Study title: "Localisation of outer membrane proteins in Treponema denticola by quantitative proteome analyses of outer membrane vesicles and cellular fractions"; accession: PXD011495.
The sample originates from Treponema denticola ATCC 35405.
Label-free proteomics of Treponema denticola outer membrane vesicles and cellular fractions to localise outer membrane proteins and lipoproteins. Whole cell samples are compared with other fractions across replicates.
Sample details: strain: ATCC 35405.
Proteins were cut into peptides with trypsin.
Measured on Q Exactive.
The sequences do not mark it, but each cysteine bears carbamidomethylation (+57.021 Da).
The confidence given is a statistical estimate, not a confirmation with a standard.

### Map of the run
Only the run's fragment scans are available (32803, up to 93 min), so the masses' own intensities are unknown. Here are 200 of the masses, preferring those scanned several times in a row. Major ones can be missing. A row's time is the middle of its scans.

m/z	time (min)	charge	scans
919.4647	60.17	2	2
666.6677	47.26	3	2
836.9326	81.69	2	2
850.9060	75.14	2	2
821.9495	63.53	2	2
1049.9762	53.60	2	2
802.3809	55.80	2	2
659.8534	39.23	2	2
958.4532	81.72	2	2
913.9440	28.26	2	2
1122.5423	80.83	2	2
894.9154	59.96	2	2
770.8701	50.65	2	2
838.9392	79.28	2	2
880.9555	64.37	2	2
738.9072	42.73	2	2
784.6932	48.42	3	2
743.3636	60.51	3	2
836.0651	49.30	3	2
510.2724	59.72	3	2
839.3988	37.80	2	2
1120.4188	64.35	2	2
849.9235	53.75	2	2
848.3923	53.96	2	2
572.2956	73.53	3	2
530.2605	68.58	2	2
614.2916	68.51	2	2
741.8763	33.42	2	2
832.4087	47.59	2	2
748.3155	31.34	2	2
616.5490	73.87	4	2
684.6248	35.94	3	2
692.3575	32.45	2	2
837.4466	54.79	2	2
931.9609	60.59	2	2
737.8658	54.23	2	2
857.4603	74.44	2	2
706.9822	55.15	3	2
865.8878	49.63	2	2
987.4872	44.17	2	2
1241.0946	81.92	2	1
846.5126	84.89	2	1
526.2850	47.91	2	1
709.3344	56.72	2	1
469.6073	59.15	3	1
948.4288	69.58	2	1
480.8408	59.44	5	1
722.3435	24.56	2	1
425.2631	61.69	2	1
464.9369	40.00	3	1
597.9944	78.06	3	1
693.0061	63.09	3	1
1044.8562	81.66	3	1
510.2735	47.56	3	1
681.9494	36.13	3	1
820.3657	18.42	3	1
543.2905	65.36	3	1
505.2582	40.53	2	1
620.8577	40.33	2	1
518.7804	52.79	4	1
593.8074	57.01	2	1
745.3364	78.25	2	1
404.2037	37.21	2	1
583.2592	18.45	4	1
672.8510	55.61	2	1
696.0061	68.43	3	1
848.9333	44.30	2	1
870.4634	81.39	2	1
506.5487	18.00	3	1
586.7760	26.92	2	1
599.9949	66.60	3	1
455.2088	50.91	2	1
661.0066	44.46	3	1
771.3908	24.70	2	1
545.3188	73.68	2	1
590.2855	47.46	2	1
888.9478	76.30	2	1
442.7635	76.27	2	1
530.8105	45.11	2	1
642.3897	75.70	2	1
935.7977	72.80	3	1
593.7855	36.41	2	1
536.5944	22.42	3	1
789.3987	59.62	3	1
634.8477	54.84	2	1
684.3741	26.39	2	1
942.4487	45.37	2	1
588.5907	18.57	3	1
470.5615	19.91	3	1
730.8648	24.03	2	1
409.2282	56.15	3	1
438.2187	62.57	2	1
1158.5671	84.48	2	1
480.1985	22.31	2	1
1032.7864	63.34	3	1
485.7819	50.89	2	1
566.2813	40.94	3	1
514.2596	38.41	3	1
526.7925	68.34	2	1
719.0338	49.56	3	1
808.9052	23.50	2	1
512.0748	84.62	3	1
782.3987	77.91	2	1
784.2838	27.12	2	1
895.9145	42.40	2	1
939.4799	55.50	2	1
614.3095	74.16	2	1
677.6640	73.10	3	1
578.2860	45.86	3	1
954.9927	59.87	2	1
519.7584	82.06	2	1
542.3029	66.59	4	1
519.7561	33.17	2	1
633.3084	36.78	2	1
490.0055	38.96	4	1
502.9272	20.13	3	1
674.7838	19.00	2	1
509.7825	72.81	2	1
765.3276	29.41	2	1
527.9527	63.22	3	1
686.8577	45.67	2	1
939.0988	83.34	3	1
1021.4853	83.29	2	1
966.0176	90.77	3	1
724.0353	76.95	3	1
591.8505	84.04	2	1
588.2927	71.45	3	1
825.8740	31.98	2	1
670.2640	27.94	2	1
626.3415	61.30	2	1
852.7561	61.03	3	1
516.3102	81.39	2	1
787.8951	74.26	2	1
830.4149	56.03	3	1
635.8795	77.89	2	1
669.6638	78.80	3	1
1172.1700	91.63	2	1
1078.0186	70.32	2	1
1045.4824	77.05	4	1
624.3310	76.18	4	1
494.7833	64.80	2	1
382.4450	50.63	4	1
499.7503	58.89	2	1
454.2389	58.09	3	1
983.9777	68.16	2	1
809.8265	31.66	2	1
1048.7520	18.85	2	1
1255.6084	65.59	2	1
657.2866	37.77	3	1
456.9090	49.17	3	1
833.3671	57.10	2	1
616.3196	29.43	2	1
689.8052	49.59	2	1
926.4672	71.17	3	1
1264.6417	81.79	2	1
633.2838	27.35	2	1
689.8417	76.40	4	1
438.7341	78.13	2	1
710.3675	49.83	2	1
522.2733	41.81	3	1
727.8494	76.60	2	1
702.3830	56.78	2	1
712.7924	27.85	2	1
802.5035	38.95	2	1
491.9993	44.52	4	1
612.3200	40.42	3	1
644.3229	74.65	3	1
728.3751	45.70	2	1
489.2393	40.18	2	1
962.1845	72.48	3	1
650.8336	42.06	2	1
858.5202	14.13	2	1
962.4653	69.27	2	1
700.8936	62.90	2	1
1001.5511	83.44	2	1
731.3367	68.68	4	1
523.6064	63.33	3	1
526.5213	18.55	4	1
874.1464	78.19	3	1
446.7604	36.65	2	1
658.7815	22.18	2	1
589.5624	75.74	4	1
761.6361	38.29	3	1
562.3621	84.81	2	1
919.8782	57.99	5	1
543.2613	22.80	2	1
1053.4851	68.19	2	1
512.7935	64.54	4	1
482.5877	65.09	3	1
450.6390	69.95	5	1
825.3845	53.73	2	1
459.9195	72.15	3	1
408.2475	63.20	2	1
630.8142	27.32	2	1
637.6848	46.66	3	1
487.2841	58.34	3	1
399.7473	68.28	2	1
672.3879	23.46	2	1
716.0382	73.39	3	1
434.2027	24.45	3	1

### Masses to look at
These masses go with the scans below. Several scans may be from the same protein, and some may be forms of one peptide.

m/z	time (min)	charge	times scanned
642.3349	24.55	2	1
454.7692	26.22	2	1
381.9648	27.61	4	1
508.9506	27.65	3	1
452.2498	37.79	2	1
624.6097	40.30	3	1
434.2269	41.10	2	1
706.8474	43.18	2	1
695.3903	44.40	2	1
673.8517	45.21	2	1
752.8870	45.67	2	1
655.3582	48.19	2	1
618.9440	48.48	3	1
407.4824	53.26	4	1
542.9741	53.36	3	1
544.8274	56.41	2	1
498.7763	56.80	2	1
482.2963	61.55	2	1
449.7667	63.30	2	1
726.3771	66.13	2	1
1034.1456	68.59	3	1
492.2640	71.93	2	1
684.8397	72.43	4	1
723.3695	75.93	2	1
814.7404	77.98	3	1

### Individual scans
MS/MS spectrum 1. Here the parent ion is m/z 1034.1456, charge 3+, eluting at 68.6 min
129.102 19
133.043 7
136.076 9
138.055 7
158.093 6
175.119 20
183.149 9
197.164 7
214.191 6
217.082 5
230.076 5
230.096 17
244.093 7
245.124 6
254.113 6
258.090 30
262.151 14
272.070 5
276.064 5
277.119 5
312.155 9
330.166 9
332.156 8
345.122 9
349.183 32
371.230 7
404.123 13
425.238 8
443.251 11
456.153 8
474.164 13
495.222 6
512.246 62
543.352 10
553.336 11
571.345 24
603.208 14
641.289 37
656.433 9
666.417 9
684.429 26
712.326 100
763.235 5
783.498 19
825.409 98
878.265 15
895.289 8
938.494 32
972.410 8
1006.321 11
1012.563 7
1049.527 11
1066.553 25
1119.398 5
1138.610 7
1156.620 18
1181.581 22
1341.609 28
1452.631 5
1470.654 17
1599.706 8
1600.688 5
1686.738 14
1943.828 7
Peptide: KIETVIVNDGSPCSEECDQIIAEYSSR at M+1 (confidence 99%)
Source protein: Beta-1,4-galactosyltransferase, putative (TDE_1430, Q73MS7)
Fragment ions:
- imm. C(cam), 133.043
- imm. Y, 136.076
- y1-NH3, 158.093
- y1, 175.119
- a2, 214.191
- SE internal, 217.082
- ND internal, 230.076
- PC-CO internal, 230.096
- DQ internal, 244.093
- y2-NH3, 245.124
- PC internal, 258.090
- y2, 262.151
- CD internal, 276.064
- ETV-H2O internal, 312.155
- ETV internal, 330.166
- y3-NH3, 332.156
- SPC internal, 345.122
- y3, 349.183
- b3, 371.230
- CDQ internal, 404.123
- IETV internal, 443.251
- PCSE internal, 474.164
- y4-NH3, 495.222
- y4, 512.246
- a5, 543.352
- b5-H2O, 553.336
- b5, 571.345
- PCSEE internal, 603.208
- y5, 641.289
- a6, 656.433
- b6-H2O, 666.417
- b6, 684.429
- y6, 712.326
- PCSEEC internal, 763.235
- b7, 783.498
- y7, 825.409
- y8, 938.494
- y16^2, 972.410
- b9, 1012.563
- y9-NH3, 1049.527
- y9, 1066.553
- b11-H2O, 1138.610
- b11, 1156.620
- y10, 1181.581
- y11, 1341.609
- y12-H2O, 1452.631
- y12, 1470.654
- y13, 1599.706
- y14, 1686.738

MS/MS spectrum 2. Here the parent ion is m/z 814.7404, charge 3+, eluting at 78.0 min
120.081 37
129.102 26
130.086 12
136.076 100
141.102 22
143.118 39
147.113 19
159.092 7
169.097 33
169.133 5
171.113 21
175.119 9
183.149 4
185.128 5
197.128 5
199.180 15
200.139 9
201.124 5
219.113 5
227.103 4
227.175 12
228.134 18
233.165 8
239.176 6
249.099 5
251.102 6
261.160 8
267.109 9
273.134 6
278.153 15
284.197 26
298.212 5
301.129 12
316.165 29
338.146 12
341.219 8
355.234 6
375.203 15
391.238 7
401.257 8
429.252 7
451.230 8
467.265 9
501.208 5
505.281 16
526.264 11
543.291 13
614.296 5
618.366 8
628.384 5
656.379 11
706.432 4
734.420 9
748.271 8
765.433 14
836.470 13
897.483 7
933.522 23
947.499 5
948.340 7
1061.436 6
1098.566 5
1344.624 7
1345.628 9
Peptide: GIILAEHYSNMDYPAFINLMK at M+2 (confidence 98%)
Source protein: Phospholipid/glycerol acyltransferase domain-containing protein (TDE_2222, Q73KJ6)
Fragment ions:
- imm. F, 120.081
- y1-H2O, 129.102
- y1-NH3, 130.086
- imm. Y, 136.076
- PA-CO internal, 141.102
- a2, 143.118
- y1, 147.113
- PA internal, 169.097
- b2, 171.113
- LA internal, 185.128
- II-CO internal, 199.180
- IN-CO internal, 200.139
- AF internal, 219.113
- II internal, 227.175
- IN internal, 228.134
- FI-CO internal, 233.165
- EH-H2O internal, 249.099
- YS internal, 251.102
- FI internal, 261.160
- EH internal, 267.109
- HY-CO internal, 273.134
- y2, 278.153
- b3, 284.197
- ILA internal, 298.212
- HY internal, 301.129
- PAF internal, 316.165
- AEH internal, 338.146
- INL internal, 341.219
- FIN internal, 375.203
- y3, 391.238
- PAFI internal, 429.252
- LAEH internal, 451.230
- y8^2, 467.265
- AEHY internal, 501.208
- y4, 505.281
- PAFIN internal, 543.291
- y5, 618.366
- PAFINL internal, 656.379
- b7, 734.420
- y6, 765.433
- y7, 836.470
- b8, 897.483
- y8, 933.522
- b10, 1098.566
- b12, 1344.624
- b12 isotope, 1345.628

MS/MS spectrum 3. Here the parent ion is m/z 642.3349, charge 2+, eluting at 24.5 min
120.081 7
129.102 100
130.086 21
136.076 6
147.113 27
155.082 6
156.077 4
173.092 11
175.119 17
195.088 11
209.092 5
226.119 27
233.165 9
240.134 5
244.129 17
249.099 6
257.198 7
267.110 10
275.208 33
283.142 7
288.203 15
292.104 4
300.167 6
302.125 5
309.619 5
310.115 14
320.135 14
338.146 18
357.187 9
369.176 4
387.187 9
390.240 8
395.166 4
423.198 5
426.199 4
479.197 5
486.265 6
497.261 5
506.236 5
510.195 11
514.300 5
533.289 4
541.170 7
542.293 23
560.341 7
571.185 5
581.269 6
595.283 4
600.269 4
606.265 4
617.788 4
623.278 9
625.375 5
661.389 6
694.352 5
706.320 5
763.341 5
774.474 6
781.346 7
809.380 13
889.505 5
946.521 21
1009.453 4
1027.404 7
Peptide: AEHGDLTGIDKK (confidence 99%)
Source protein: Phospholipid/glycerol acyltransferase domain-containing protein (TDE_2222, Q73KJ6)
Fragment ions:
- y1-H2O, 129.102
- y1-NH3, 130.086
- y1, 147.113
- a2, 173.092
- y2-H2O, 257.198
- y2, 275.208
- HGD internal, 310.115
- b3-H2O, 320.135
- b3, 338.146
- GDLT internal, 387.187
- b4, 395.166
- HGDL internal, 423.198
- b5, 510.195
- y10-H2O^2, 533.289
- y10^2, 542.293
- y5, 560.341
- a6, 595.283
- b6, 623.278
- y6, 661.389
- b7-H2O, 706.320
- b8-H2O, 763.341
- y7, 774.474
- b8, 781.346
- y8, 889.505
- y9, 946.521
- b10, 1009.453

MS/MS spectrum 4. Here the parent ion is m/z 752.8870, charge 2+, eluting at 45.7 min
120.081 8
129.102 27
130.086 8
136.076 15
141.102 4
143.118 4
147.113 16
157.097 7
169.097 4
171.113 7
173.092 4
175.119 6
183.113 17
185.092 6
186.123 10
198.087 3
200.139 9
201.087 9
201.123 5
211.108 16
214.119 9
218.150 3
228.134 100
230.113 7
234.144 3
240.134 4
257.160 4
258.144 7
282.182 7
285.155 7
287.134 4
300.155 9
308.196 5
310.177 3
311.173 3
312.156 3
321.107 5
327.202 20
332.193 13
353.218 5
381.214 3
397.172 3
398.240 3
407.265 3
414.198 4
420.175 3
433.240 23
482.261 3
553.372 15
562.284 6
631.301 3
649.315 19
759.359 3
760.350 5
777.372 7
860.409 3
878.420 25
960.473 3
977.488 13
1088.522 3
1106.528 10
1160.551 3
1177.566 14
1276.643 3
Peptide: none found

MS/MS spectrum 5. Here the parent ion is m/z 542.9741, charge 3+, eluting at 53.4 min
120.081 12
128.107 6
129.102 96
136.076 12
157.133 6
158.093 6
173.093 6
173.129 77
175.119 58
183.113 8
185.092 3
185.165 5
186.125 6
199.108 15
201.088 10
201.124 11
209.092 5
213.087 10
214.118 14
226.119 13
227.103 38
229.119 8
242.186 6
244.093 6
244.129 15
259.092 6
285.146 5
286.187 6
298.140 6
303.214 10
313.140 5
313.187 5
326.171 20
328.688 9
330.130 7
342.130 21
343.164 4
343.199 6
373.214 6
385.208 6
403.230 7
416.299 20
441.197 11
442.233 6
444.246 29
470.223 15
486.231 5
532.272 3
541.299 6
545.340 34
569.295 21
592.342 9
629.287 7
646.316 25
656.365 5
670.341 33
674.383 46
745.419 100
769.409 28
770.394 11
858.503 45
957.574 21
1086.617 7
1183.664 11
Peptide: SIKDPEVLAEELKR (confidence 99%)
Source protein: Phospholipid/glycerol acyltransferase domain-containing protein (TDE_2222, Q73KJ6)
Fragment ions:
- y1-NH3, 158.093
- AE-CO internal, 173.093
- a2, 173.129
- y1, 175.119
- b2-H2O, 183.113
- DP-CO internal, 185.092
- PE-CO internal, 199.108
- AE internal, 201.088
- b2, 201.124
- PE-H2O internal, 209.092
- DP internal, 213.087
- PE internal, 227.103
- EV internal, 229.119
- IK internal, 242.186
- KD internal, 244.129
- EE internal, 259.092
- y2-NH3, 286.187
- y2, 303.214
- PEV internal, 326.171
- y5-H2O^2, 328.688
- AEE internal, 330.130
- DPE internal, 342.130
- y6^2, 373.214
- b7^2, 385.208
- y3, 416.299
- DPEV internal, 441.197
- b4, 444.246
- KDPE internal, 470.223
- b5, 541.299
- y4, 545.340
- y10^2, 592.342
- b6, 670.341
- y5, 674.383
- y6, 745.419
- b7, 769.409
- y7, 858.503
- y8, 957.574
- y9, 1086.617
- y10, 1183.664
Probably mixed in: NKENIGNLVNEVER (3+, m/z 543.29): y3 403.230, b4 486.231, y4 532.272, y5 646.316

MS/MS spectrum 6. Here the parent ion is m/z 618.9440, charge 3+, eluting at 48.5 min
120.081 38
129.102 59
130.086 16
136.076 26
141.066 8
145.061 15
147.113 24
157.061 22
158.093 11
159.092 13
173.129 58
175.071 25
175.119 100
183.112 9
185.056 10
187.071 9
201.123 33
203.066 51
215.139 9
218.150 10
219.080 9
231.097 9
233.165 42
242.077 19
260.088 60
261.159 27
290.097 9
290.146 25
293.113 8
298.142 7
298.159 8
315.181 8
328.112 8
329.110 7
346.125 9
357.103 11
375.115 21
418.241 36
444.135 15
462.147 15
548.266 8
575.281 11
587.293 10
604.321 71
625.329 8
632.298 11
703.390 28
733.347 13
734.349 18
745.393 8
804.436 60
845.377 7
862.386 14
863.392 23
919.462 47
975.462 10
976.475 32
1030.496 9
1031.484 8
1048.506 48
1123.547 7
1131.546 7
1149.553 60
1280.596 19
Peptide: ISDSGDMTEDTVWKDR (confidence 99%)
Source protein: Phospholipid/glycerol acyltransferase domain-containing protein (TDE_2222, Q73KJ6)
Fragment ions:
- SG internal, 145.061
- y1-NH3, 158.093
- imm. W, 159.092
- a2, 173.129
- SD-CO internal, 175.071
- y1, 175.119
- b2-H2O, 183.112
- SD-H2O internal, 185.056
- b2, 201.123
- SD internal, 203.066
- TE internal, 231.097
- DSG-H2O internal, 242.077
- DSG internal, 260.088
- SDS internal, 290.097
- y2, 290.146
- b3-H2O, 298.142
- WK internal, 315.181
- TED-H2O internal, 328.112
- TED internal, 346.125
- DSGD internal, 375.115
- y3, 418.241
- y9^2, 575.281
- y4-NH3, 587.293
- y4, 604.321
- y5, 703.390
- y6, 804.436
- y7, 919.462
- y8-H2O, 1030.496
- y8-NH3, 1031.484
- y8, 1048.506
- y9-H2O, 1131.546
- y9, 1149.553
- y10, 1280.596

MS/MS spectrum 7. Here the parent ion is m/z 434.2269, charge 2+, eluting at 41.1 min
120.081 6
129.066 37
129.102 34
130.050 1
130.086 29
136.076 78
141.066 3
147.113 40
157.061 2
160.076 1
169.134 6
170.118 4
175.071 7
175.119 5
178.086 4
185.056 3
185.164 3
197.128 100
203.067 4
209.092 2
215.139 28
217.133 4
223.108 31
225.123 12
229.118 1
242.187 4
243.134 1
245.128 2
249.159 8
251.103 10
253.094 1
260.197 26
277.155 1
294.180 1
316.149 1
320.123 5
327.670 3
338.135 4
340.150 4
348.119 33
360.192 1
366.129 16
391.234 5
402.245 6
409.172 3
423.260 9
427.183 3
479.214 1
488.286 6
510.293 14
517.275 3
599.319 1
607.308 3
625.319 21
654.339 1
Peptide: EIDSYIK (confidence 99%)
Source protein: Phospholipid/glycerol acyltransferase domain-containing protein (TDE_2222, Q73KJ6)
Fragment ions:
- y1-H2O, 129.102
- y1-NH3, 130.086
- imm. Y, 136.076
- y1, 147.113
- DS-CO internal, 175.071
- DS-H2O internal, 185.056
- DS internal, 203.067
- a2, 215.139
- SY-CO internal, 223.108
- b2-H2O, 225.123
- ID internal, 229.118
- y2-H2O, 242.187
- b2, 243.134
- YI-CO internal, 249.159
- SY internal, 251.103
- y2, 260.197
- YI internal, 277.155
- IDS internal, 316.149
- b3-H2O, 340.150
- DSY-H2O internal, 348.119
- DSY internal, 366.129
- y3, 423.260
- b4-H2O, 427.183
- IDSY internal, 479.214
- y4, 510.293
- y5-H2O, 607.308
- y5, 625.319

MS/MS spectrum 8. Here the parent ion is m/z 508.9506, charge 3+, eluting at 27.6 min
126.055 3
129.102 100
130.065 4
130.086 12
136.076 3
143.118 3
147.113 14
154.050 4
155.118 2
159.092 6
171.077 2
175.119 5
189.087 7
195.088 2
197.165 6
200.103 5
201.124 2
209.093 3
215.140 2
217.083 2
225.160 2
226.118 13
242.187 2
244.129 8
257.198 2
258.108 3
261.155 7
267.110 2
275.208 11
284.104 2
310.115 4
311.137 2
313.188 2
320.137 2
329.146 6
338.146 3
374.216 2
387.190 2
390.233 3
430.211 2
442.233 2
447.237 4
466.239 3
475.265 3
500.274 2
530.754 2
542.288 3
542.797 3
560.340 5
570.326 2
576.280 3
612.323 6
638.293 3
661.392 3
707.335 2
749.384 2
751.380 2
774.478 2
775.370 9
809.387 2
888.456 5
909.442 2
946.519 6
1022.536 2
Against scan 3, this peptide measures about 241.17 Da heavier. Recurring here: scan 3's y1, y2, y5, y6, y7, y9 and y10^2. Shifted by that mass: that scan's b5 to 751.380 (b7 here), b8 to 1022.536 (b10 here).
Peptide: IKAEHGDLTGIDKK (confidence 99%)
Source protein: Phospholipid/glycerol acyltransferase domain-containing protein (TDE_2222, Q73KJ6)
Fragment ions:
- y1-H2O, 129.102
- y1-NH3, 130.086
- y1, 147.113
- b2-NH3, 225.160
- b2, 242.187
- y2-H2O, 257.198
- y2, 275.208
- y3, 390.233
- y10^2, 542.288
- y5, 560.340
- y6, 661.392
- b7, 751.380
- y7, 774.478
- y9, 946.519
- b10, 1022.536

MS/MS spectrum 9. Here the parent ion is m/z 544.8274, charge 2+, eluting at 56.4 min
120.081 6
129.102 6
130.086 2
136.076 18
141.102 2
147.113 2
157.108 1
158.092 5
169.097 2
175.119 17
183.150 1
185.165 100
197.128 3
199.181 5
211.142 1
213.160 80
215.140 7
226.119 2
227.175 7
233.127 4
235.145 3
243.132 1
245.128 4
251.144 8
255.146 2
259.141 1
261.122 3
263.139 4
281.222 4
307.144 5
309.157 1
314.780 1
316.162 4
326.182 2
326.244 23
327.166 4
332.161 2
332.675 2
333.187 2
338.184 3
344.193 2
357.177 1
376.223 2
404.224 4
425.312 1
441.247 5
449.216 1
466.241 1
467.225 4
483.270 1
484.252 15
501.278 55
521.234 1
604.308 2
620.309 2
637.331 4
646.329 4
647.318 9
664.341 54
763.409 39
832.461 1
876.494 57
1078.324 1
Peptide: VILVYPAGTR (confidence 99%)
Source protein: Phospholipid/glycerol acyltransferase domain-containing protein (TDE_2222, Q73KJ6)
Fragment ions:
- imm. Y, 136.076
- PA-CO internal, 141.102
- y1-H2O, 157.108
- y1-NH3, 158.092
- PA internal, 169.097
- y1, 175.119
- a2, 185.165
- IL-CO internal, 199.181
- b2, 213.160
- PAG internal, 226.119
- IL internal, 227.175
- YP-CO internal, 233.127
- VY-CO internal, 235.145
- y5^2, 251.144
- y2-NH3, 259.141
- YP internal, 261.122
- VY internal, 263.139
- y3-NH3, 316.162
- b3, 326.244
- PAGT internal, 327.166
- YPA internal, 332.161
- y6^2, 332.675
- y3, 333.187
- LVY internal, 376.223
- y4, 404.224
- b4, 425.312
- y5-H2O, 483.270
- y5-NH3, 484.252
- y5, 501.278
- y6-H2O, 646.329
- y6-NH3, 647.318
- y6, 664.341
- y7, 763.409
- y8, 876.494

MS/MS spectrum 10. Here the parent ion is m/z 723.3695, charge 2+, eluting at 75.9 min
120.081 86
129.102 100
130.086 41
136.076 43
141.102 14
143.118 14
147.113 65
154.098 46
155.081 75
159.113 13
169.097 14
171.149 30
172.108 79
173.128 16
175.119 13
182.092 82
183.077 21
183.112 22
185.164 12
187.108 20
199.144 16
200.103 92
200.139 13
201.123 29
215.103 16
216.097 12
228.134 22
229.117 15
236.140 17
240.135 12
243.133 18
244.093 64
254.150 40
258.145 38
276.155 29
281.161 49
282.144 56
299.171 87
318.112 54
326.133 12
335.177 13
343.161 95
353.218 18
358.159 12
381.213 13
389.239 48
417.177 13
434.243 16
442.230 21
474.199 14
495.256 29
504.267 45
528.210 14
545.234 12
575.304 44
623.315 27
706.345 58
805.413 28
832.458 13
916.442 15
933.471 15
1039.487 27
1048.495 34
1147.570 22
Peptide: QAVVDQVMADLEK (confidence 99%)
Source protein: Phospholipid/glycerol acyltransferase domain-containing protein (TDE_2222, Q73KJ6)
Fragment ions:
- y1-H2O, 129.102
- y1-NH3, 130.086
- y1, 147.113
- VV-CO internal, 171.149
- a2, 172.108
- b2-H2O, 182.092
- b2-NH3, 183.077
- VD-CO internal, 187.108
- VV internal, 199.144
- b2, 200.103
- QV-CO internal, 200.139
- DL-CO internal, 201.123
- VD internal, 215.103
- DQ-CO internal, 216.097
- QV internal, 228.134
- DL internal, 229.117
- LE internal, 243.133
- DQ internal, 244.093
- y2-H2O, 258.145
- y2, 276.155
- b3-H2O, 281.161
- b3-NH3, 282.144
- b3, 299.171
- MAD internal, 318.112
- VDQ internal, 343.161
- DLE internal, 358.159
- b4-NH3, 381.213
- y3, 389.239
- VMAD internal, 417.177
- VVDQ internal, 442.230
- DQVM internal, 474.199
- b5-H2O, 495.256
- y4, 504.267
- y5, 575.304
- b6-H2O, 623.315
- y6, 706.345
- y7, 805.413
- y8-NH3, 916.442
- y8, 933.471
- b10-H2O, 1039.487
- y9, 1048.495
- y10, 1147.570

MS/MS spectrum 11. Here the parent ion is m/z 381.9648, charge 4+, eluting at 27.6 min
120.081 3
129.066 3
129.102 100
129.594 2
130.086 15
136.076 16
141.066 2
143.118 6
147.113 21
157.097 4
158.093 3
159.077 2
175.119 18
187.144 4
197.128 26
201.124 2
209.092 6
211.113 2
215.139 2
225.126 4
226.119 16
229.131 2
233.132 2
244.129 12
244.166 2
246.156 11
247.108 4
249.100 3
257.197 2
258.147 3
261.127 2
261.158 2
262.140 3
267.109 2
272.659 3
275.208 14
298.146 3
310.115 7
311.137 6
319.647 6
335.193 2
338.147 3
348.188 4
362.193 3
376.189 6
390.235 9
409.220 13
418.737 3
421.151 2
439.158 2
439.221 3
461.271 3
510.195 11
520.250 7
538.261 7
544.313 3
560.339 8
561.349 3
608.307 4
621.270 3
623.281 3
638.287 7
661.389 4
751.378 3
Same neutral mass as scan 8, in a different charge state and at about the same time. Shared peaks include scan 8's b7, y1, y2, y3, y5 and y6.
Peptide: IKAEHGDLTGIDKK (confidence 90%)
Source protein: Phospholipid/glycerol acyltransferase domain-containing protein (TDE_2222, Q73KJ6)
Fragment ions:
- y1-H2O, 129.102
- y2-NH3^2, 129.594
- y1-NH3, 130.086
- y1, 147.113
- y2-H2O, 257.197
- y2, 275.208
- b7^2, 376.189
- y3, 390.235
- y5, 560.339
- y6, 661.389
- b7, 751.378

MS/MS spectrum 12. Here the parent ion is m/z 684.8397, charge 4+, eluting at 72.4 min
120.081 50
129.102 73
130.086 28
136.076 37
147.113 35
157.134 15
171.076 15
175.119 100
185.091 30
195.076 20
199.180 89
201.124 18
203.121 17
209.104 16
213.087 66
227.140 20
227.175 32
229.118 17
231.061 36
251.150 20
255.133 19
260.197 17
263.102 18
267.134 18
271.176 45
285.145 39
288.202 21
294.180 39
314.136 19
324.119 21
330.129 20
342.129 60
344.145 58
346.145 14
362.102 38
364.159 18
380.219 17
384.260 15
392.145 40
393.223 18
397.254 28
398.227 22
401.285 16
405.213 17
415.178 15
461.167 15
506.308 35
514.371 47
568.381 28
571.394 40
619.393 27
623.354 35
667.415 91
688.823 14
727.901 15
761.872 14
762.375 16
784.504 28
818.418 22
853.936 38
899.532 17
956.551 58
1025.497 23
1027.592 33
Peptide: ILDDMVDDLALENSEFRHPEHLK (confidence 90%)
Source protein: Phospholipid/glycerol acyltransferase domain-containing protein (TDE_2222, Q73KJ6)
Fragment ions:
- imm. F, 120.081
- y1-H2O, 129.102
- y1-NH3, 130.086
- y1, 147.113
- a2, 199.180
- b2, 227.175
- y2, 260.197
- VDD internal, 330.129
- LDD internal, 344.145
- DMV internal, 346.145
- DDM internal, 362.102
- HPE internal, 364.159
- y3, 397.254
- DDMV internal, 461.167
- y5, 623.354
- y12^2, 761.872
- y12^2 isotope, 762.375
- y13^2, 818.418
- y14^2, 853.936
- y17^2, 1025.497

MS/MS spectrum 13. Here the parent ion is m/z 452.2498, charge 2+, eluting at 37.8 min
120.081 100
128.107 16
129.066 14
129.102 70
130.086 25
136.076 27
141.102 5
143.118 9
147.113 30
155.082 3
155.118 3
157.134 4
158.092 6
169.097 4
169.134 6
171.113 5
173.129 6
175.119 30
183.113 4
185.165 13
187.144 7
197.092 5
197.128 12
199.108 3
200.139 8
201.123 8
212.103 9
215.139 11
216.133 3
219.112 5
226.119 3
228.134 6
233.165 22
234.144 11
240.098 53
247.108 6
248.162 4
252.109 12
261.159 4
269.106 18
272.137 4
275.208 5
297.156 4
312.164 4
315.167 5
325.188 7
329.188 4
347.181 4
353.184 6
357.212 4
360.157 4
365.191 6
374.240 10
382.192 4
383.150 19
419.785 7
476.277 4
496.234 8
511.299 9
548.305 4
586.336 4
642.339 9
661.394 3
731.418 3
Peptide: FLMHNIK at M+1 (confidence 95%)
Source protein: Beta-1,4-galactosyltransferase, putative (TDE_1430, Q73MS7)
Fragment ions:
- imm. F, 120.081
- y1-H2O, 129.102
- y1-NH3, 130.086
- y1, 147.113
- a2, 233.165
- b2, 261.159
- y3-NH3, 357.212
- HNI internal, 365.191
- y3, 374.240
- LMH internal, 382.192
- MHN internal, 383.150
- LMHN internal, 496.234
- y4, 511.299
- y5, 642.339

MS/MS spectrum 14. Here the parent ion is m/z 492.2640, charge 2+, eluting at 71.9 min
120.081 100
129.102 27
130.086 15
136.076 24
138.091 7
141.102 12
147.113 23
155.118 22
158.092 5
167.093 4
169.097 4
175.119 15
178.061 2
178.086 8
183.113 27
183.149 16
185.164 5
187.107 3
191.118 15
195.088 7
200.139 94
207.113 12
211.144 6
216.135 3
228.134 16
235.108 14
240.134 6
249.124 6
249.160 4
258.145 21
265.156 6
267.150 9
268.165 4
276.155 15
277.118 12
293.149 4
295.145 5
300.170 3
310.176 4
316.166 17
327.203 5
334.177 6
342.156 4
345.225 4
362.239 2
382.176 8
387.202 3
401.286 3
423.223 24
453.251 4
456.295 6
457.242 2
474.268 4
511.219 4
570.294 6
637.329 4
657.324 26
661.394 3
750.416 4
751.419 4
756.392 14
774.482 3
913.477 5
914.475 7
Peptide: NLVSFFEK (confidence 99%)
Source protein: Beta-1,4-galactosyltransferase, putative (TDE_1430, Q73MS7)
Fragment ions:
- imm. F, 120.081
- y1-H2O, 129.102
- y1-NH3, 130.086
- y1, 147.113
- VS-H2O internal, 169.097
- VS internal, 187.107
- a2, 200.139
- SF-CO internal, 207.113
- b2, 228.134
- SF internal, 235.108
- FE-CO internal, 249.124
- y2-H2O, 258.145
- FF-CO internal, 267.150
- y2, 276.155
- FE internal, 277.118
- FF internal, 295.145
- b3-NH3, 310.176
- VSF-H2O internal, 316.166
- b3, 327.203
- VSF internal, 334.177
- SFF internal, 382.176
- y3, 423.223
- SFFE internal, 511.219
- y4, 570.294
- y5, 657.324
- y6, 756.392

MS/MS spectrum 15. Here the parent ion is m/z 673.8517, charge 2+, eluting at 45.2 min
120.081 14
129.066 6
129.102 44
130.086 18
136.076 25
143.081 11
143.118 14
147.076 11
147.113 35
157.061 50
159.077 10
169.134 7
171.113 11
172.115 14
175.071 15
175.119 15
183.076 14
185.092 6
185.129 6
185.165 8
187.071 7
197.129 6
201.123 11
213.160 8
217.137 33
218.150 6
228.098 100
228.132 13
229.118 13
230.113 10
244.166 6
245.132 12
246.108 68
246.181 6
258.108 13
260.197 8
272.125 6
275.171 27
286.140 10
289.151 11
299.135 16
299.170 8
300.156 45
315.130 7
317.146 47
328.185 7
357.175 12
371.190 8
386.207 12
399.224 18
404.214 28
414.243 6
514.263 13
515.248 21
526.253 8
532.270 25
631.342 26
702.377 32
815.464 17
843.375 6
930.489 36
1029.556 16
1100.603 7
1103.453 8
Peptide: SSAAVDLAVQEGAK at M+1 (confidence 99%)
Source protein: Precorrin-8X methylmutase (cobH, Q73K10)
Fragment ions:
- GA internal, 129.066
- y1-H2O, 129.102
- y1-NH3, 130.086
- AA internal, 143.081
- AV-CO internal, 143.118
- a2, 147.076
- y1, 147.113
- b2-H2O, 157.061
- SA internal, 159.077
- AV internal, 171.113
- b2, 175.071
- LA internal, 185.129
- EG internal, 187.071
- y2-NH3, 201.123
- y2, 218.150
- b3-H2O, 228.098
- DL internal, 229.118
- SAA internal, 230.113
- b3, 246.108
- QE internal, 258.108
- y3, 275.171
- AVD internal, 286.140
- a4, 289.151
- b4-H2O, 299.135
- AVQ internal, 299.170
- DLA internal, 300.156
- QEG internal, 315.130
- b4, 317.146
- VDL internal, 328.185
- VQE internal, 357.175
- y4-H2O, 386.207
- AVDL internal, 399.224
- y4, 404.214
- y5-H2O, 514.263
- y5-NH3, 515.248
- y5, 532.270
- y6, 631.342
- y7, 702.377
- y8, 815.464
- y9, 930.489
- y10, 1029.556
- y11, 1100.603

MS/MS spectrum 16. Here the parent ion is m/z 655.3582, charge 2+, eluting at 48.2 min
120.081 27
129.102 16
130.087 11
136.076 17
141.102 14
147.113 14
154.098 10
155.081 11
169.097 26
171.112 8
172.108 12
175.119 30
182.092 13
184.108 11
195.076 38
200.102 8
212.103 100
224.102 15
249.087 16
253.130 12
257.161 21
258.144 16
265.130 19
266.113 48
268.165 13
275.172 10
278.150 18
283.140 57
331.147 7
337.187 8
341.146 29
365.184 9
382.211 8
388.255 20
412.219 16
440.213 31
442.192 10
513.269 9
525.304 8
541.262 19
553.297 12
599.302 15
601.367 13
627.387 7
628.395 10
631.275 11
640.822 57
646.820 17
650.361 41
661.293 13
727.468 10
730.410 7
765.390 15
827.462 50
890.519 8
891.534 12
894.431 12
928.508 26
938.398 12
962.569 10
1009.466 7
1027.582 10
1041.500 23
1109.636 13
Peptide: NPAVTPENVLQK (confidence 99%)
Source protein: Phospholipid/glycerol acyltransferase domain-containing protein (TDE_2222, Q73KJ6)
Fragment ions:
- y1-H2O, 129.102
- y1-NH3, 130.087
- y1, 147.113
- a2, 184.108
- b2-NH3, 195.076
- b2, 212.103
- y2-H2O, 257.161
- y2-NH3, 258.144
- b3-H2O, 265.130
- b3-NH3, 266.113
- PAV internal, 268.165
- y2, 275.172
- b3, 283.140
- PEN internal, 341.146
- b4-NH3, 365.184
- b4, 382.211
- y3, 388.255
- PENV internal, 440.213
- TPEN internal, 442.192
- PENVL internal, 553.297
- y5, 601.367
- y6, 730.410
- y7, 827.462
- y8, 928.508
- y9, 1027.582

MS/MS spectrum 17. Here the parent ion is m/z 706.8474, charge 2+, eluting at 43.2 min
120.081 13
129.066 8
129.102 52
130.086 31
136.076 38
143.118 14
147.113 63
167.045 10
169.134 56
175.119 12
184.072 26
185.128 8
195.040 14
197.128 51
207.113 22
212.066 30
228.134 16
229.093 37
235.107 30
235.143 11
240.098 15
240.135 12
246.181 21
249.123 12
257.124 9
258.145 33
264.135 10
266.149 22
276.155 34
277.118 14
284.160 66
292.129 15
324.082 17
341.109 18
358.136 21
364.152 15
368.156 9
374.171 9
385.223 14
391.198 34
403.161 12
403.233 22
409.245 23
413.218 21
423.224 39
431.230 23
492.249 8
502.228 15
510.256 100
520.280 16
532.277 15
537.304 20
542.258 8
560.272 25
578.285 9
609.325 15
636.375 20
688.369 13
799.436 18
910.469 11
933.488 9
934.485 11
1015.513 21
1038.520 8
Peptide: NNEQQYVQYVK (confidence 99%)
Source protein: Beta-1,4-galactosyltransferase, putative (TDE_1430, Q73MS7)
Fragment ions:
- y1-H2O, 129.102
- y1-NH3, 130.086
- imm. Y, 136.076
- y1, 147.113
- b2-NH3, 212.066
- b2, 229.093
- y2, 246.181
- b3-NH3, 341.109
- b3, 358.136
- QYV internal, 391.198
- y3, 409.245
- y4-NH3, 520.280
- y4, 537.304
- y5, 636.375
- y6, 799.436
- y7-NH3, 910.469
- y8-NH3, 1038.520

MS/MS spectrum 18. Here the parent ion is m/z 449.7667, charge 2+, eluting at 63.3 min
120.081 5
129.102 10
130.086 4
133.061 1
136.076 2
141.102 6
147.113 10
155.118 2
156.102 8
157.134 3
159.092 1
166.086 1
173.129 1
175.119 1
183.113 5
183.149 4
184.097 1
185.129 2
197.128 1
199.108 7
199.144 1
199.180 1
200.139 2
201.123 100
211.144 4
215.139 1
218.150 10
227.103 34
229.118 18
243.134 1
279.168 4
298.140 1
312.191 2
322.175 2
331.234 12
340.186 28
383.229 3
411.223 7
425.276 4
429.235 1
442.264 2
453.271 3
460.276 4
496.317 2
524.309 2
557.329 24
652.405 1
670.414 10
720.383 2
Peptide: DILPEIAK (confidence 98%)
Source protein: Phospholipid/glycerol acyltransferase domain-containing protein (TDE_2222, Q73KJ6)
Fragment ions:
- y1-H2O, 129.102
- y1-NH3, 130.086
- y1, 147.113
- IA-CO internal, 157.134
- LP-CO internal, 183.149
- IA internal, 185.129
- PE-CO internal, 199.108
- y2-H2O, 200.139
- a2, 201.123
- LP internal, 211.144
- EI-CO internal, 215.139
- y2, 218.150
- PE internal, 227.103
- b2, 229.118
- EI internal, 243.134
- y5^2, 279.168
- LPE-H2O internal, 322.175
- y3, 331.234
- LPE internal, 340.186
- PEIA internal, 411.223
- y4-H2O, 442.264
- ILPE internal, 453.271
- y4, 460.276
- y5, 557.329
- y6-H2O, 652.405
- y6, 670.414

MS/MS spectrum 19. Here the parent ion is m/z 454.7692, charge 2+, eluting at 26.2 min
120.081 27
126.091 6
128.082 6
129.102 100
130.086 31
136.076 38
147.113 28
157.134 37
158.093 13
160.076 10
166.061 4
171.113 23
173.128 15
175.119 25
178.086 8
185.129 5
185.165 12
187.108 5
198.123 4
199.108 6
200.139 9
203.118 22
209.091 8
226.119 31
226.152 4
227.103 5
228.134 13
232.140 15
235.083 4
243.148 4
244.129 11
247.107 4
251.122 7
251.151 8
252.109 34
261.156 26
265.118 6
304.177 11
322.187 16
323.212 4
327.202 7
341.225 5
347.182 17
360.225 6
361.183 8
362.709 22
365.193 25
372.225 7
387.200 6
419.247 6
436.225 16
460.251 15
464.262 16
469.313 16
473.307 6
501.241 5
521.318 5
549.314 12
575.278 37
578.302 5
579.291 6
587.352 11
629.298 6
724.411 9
Peptide: AIHNLVNK (confidence 99%)
Source protein: Beta-1,4-galactosyltransferase, putative (TDE_1430, Q73MS7)
Fragment ions:
- y1-H2O, 129.102
- y1-NH3, 130.086
- y1, 147.113
- a2, 157.134
- b2, 185.129
- y2-NH3, 244.129
- y2, 261.156
- b3-H2O, 304.177
- b3, 322.187
- NLV internal, 327.202
- y3, 360.225
- y6^2, 362.709
- IHN internal, 365.193
- y7^2, 419.247
- HNLV internal, 464.262
- y4, 473.307
- a5, 521.318
- b5, 549.314
- y5, 587.352
- y6, 724.411

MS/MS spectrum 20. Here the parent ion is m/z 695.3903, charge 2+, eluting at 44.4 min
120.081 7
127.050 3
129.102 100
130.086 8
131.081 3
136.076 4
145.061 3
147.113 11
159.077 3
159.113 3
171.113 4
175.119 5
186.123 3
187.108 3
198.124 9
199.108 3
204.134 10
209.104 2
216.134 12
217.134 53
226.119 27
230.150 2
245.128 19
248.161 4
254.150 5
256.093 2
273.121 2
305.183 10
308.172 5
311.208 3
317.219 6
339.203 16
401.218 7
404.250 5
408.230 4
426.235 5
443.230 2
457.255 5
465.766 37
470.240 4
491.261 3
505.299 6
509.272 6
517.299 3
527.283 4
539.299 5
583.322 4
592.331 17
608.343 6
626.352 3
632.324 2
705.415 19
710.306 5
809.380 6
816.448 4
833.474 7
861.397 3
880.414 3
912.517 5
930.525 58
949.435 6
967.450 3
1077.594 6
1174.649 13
Peptide: SKPFPQISTVGTK (confidence 99%)
Source protein: Precorrin-8X methylmutase (cobH, Q73K10)
Fragment ions:
- imm. F, 120.081
- y1-H2O, 129.102
- y1-NH3, 130.086
- GT-CO internal, 131.081
- y1, 147.113
- GT internal, 159.077
- b2-H2O, 198.124
- b2-NH3, 199.108
- b2, 216.134
- PF-CO internal, 217.134
- PQ internal, 226.119
- y2-H2O, 230.150
- PF internal, 245.128
- y2, 248.161
- y3, 305.183
- PQI internal, 339.203
- y4, 404.250
- PQIS internal, 426.235
- b4-NH3, 443.230
- y9-NH3^2, 457.255
- y9^2, 465.766
- PFPQ internal, 470.240
- y5, 505.299
- PQIST internal, 527.283
- y10^2, 539.299
- PFPQI internal, 583.322
- y6, 592.331
- PQISTV internal, 626.352
- y7, 705.415
- y8-NH3, 816.448
- y8, 833.474
- y9-H2O, 912.517
- y9, 930.525
- y10, 1077.594
- y11, 1174.649

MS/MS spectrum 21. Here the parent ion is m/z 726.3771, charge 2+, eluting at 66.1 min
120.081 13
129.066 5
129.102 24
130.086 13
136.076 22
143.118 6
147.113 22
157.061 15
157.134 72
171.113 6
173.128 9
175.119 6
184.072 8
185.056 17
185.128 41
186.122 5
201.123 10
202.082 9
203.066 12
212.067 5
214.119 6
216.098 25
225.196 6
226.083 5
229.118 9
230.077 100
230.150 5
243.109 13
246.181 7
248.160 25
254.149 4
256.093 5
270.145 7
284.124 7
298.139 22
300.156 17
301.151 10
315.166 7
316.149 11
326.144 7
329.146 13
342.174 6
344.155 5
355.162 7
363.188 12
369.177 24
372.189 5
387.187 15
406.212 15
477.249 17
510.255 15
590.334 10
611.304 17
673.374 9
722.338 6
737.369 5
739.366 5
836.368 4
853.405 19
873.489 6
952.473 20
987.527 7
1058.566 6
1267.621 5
Peptide: ALDSIVNQTFDTK (confidence 90%)
Source protein: Beta-1,4-galactosyltransferase, putative (TDE_1430, Q73MS7)
Fragment ions:
- imm. F, 120.081
- y1-H2O, 129.102
- y1-NH3, 130.086
- y1, 147.113
- a2, 157.134
- SI-CO internal, 173.128
- DS-H2O internal, 185.056
- b2, 185.128
- VN-CO internal, 186.122
- SI internal, 201.123
- DS internal, 203.066
- VN internal, 214.119
- LD internal, 229.118
- y2-H2O, 230.150
- NQ internal, 243.109
- y2, 248.160
- LDS-H2O internal, 298.139
- b3, 300.156
- LDS internal, 316.149
- NQT-H2O internal, 326.144
- VNQ internal, 342.174
- NQT internal, 344.155
- y3, 363.188
- b4-H2O, 369.177
- b4, 387.187
- y4, 510.255
- y5, 611.304
- y6-NH3, 722.338
- y6, 739.366
- y7, 853.405
- y8, 952.473
- y11, 1267.621

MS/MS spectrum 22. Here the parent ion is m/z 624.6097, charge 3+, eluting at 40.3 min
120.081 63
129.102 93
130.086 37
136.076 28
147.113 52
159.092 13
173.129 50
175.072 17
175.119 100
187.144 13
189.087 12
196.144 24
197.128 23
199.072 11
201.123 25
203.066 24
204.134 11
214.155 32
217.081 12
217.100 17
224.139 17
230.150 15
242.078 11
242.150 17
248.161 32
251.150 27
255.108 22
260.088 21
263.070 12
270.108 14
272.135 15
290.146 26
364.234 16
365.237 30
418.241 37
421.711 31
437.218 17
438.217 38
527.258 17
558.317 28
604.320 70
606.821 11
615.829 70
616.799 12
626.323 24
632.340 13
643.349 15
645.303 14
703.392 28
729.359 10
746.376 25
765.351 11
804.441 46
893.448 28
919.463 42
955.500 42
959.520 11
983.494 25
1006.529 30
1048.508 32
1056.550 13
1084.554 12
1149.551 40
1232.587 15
Peptide: ISDSGDM(ox)TEDTVWKDR at M+1 (confidence 99%)
Source protein: Phospholipid/glycerol acyltransferase domain-containing protein (TDE_2222, Q73KJ6)
Fragment ions:
- imm. W, 159.092
- a2, 173.129
- y1, 175.119
- b2, 201.123
- DSG-H2O internal, 242.078
- DSG internal, 260.088
- y2-H2O, 272.135
- y2, 290.146
- y3, 418.241
- y4, 604.320
- y5, 703.392
- y6, 804.441
- y7, 919.463
- y8, 1048.508
- y9, 1149.551
- y10-CH4SO, 1232.587

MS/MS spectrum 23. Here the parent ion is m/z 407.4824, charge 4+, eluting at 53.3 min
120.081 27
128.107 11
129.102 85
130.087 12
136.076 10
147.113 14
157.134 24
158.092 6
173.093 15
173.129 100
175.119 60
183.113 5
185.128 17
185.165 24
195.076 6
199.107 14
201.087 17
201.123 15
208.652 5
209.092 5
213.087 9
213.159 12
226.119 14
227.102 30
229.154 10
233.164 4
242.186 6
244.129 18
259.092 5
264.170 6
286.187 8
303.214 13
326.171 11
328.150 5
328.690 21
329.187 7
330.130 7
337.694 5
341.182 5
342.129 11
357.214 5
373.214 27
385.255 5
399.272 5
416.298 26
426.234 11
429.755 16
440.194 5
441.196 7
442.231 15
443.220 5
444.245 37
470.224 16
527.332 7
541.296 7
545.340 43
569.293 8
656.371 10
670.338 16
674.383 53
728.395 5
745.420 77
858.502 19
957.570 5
The same neutral mass as scan 5, in a different charge state and at about the same time. Shared peaks include that scan's y2, y3, y4, y5, y6, y6^2, y7 and y8.
Peptide: SIKDPEVLAEELKR (confidence 99%)
Source protein: Phospholipid/glycerol acyltransferase domain-containing protein (TDE_2222, Q73KJ6)
Fragment ions:
- LA-CO internal, 157.134
- y1-NH3, 158.092
- AE-CO internal, 173.093
- a2, 173.129
- y1, 175.119
- b2-H2O, 183.113
- LA internal, 185.128
- VL-CO internal, 185.165
- PE-CO internal, 199.107
- AE internal, 201.087
- b2, 201.123
- y3^2, 208.652
- PE-H2O internal, 209.092
- DP internal, 213.087
- VL internal, 213.159
- PE internal, 227.102
- IK internal, 242.186
- KD internal, 244.129
- EE internal, 259.092
- y4-H2O^2, 264.170
- y2-NH3, 286.187
- y2, 303.214
- PEV internal, 326.171
- y5-H2O^2, 328.690
- AEE internal, 330.130
- y5^2, 337.694
- KDP internal, 341.182
- DPE internal, 342.129
- IKD internal, 357.214
- y6^2, 373.214
- y3-NH3, 399.272
- y3, 416.298
- b4-H2O, 426.234
- y7^2, 429.755
- DPEV internal, 441.196
- b4, 444.245
- KDPE internal, 470.224
- y4-H2O, 527.332
- b5, 541.296
- y4, 545.340
- y5-H2O, 656.371
- b6, 670.338
- y5, 674.383
- y6-NH3, 728.395
- y6, 745.420
- y7, 858.502
- y8, 957.570

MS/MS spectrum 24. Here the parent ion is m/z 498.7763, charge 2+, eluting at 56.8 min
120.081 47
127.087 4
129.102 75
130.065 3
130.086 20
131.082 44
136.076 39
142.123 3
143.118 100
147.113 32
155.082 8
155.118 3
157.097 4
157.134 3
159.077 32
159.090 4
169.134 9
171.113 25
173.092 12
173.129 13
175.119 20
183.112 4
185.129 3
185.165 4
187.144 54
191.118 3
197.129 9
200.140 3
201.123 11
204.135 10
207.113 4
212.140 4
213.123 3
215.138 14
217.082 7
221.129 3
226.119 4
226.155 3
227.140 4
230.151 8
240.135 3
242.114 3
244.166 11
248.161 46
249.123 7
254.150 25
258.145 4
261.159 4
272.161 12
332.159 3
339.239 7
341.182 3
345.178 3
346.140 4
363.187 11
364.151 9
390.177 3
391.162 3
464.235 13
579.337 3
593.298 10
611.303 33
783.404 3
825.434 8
Peptide: GITIFTDTK at M+1 (confidence 99%)
Source protein: Precorrin-8X methylmutase (cobH, Q73K10)
Fragment ions:
- imm. F, 120.081
- y1-H2O, 129.102
- y1-NH3, 130.086
- a2, 143.118
- y1, 147.113
- b2, 171.113
- IT-CO internal, 187.144
- IT-H2O internal, 197.129
- IT internal, 215.138
- TD internal, 217.082
- FT-CO internal, 221.129
- y2-H2O, 230.151
- a3, 244.166
- y2, 248.161
- FT internal, 249.123
- b3-H2O, 254.150
- IF internal, 261.159
- b3, 272.161
- y3-H2O, 345.178
- FTD-H2O internal, 346.140
- y3, 363.187
- FTD internal, 364.151
- y4, 464.235
- y5-H2O, 593.298
- y5, 611.303
- y7, 825.434

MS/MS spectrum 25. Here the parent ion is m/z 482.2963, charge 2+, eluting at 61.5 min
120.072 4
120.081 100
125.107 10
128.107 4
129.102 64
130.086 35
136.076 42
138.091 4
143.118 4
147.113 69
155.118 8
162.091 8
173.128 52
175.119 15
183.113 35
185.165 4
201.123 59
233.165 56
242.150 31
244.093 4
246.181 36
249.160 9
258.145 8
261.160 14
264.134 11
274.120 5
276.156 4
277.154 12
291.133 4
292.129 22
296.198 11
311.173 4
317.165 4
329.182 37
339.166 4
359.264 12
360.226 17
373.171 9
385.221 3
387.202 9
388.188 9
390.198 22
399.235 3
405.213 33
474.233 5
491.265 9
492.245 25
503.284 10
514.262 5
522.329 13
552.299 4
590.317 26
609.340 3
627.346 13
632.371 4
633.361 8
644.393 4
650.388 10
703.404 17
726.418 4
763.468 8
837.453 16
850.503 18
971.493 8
Peptide: LSIQYIVK (confidence 99%)
Source protein: Beta-1,4-galactosyltransferase, putative (TDE_1430, Q73MS7)
Fragment ions:
- y1-H2O, 129.102
- y1-NH3, 130.086
- imm. Y, 136.076
- y1, 147.113
- a2, 173.128
- b2-H2O, 183.113
- b2, 201.123
- y2, 246.181
- b3-H2O, 296.198
- SIQ-H2O internal, 311.173
- SIQ internal, 329.182
- y3, 359.264
- IQY internal, 405.213
- SIQY internal, 492.245
- y4, 522.329
- y5-NH3, 633.361
- y5, 650.388
- y6, 763.468
- y7, 850.503

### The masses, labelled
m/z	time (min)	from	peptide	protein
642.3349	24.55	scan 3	AEHGDLTGIDKK	Phospholipid/glycerol acyltransferase domain-containing protein (Q73KJ6)
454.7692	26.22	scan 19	AIHNLVNK	Beta-1,4-galactosyltransferase, putative (Q73MS7)
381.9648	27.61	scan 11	IKAEHGDLTGIDKK	Phospholipid/glycerol acyltransferase domain-containing protein (Q73KJ6)
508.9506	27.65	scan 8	IKAEHGDLTGIDKK	Phospholipid/glycerol acyltransferase domain-containing protein (Q73KJ6)
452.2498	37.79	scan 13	FLMHNIK at M+1	Beta-1,4-galactosyltransferase, putative (Q73MS7)
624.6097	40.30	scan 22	ISDSGDM(ox)TEDTVWKDR at M+1	Phospholipid/glycerol acyltransferase domain-containing protein (Q73KJ6)
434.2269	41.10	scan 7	EIDSYIK	Phospholipid/glycerol acyltransferase domain-containing protein (Q73KJ6)
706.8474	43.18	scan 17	NNEQQYVQYVK	Beta-1,4-galactosyltransferase, putative (Q73MS7)
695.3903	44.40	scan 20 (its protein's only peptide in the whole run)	SKPFPQISTVGTK	cobH (rests on one peptide)
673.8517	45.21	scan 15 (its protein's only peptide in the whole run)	SSAAVDLAVQEGAK at M+1	cobH (rests on one peptide)
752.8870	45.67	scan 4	unknown	-
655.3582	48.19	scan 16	NPAVTPENVLQK	Phospholipid/glycerol acyltransferase domain-containing protein (Q73KJ6)
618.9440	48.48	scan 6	ISDSGDMTEDTVWKDR	Phospholipid/glycerol acyltransferase domain-containing protein (Q73KJ6)
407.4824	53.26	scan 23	SIKDPEVLAEELKR	Phospholipid/glycerol acyltransferase domain-containing protein (Q73KJ6)
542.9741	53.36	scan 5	SIKDPEVLAEELKR	Phospholipid/glycerol acyltransferase domain-containing protein (Q73KJ6)
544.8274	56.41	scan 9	VILVYPAGTR	Phospholipid/glycerol acyltransferase domain-containing protein (Q73KJ6)
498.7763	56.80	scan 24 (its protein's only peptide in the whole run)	GITIFTDTK at M+1	cobH (rests on one peptide)
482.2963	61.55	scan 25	LSIQYIVK	Beta-1,4-galactosyltransferase, putative (Q73MS7)
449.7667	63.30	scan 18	DILPEIAK	Phospholipid/glycerol acyltransferase domain-containing protein (Q73KJ6)
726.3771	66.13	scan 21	ALDSIVNQTFDTK	Beta-1,4-galactosyltransferase, putative (Q73MS7)
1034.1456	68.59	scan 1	KIETVIVNDGSPCSEECDQIIAEYSSR at M+1	Beta-1,4-galactosyltransferase, putative (Q73MS7)
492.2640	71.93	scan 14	NLVSFFEK	Beta-1,4-galactosyltransferase, putative (Q73MS7)
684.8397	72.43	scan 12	ILDDMVDDLALENSEFRHPEHLK	Phospholipid/glycerol acyltransferase domain-containing protein (Q73KJ6)
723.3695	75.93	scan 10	QAVVDQVMADLEK	Phospholipid/glycerol acyltransferase domain-containing protein (Q73KJ6)
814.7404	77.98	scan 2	GIILAEHYSNMDYPAFINLMK at M+2	Phospholipid/glycerol acyltransferase domain-containing protein (Q73KJ6)

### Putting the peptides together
- Scans 1, 13, 14, 17, 19, 21 and 25: 7 peptides of Beta-1,4-galactosyltransferase, putative (TDE_1430, Q73MS7). These scans cover residues 22-69, 154-161, 240-258 and 300-306 of its 333 residues.
- Scans 2, 3, 5, 6, 7, 8, 9, 10, 11, 12, 16, 18, 22 and 23: 11 peptides of Phospholipid/glycerol acyltransferase domain-containing protein (TDE_2222, Q73KJ6). These scans cover residues 11-18, 23-34, 42-64, 76-96, 144-157, 178-187, 201-207, 224-239 and 257-283 of its 294 residues.
- Scans 15, 20 and 24: 3 peptides of Precorrin-8X methylmutase (cobH, Q73K10). These scans cover residues 67-75, 114-127 and 174-186 of its 207 residues.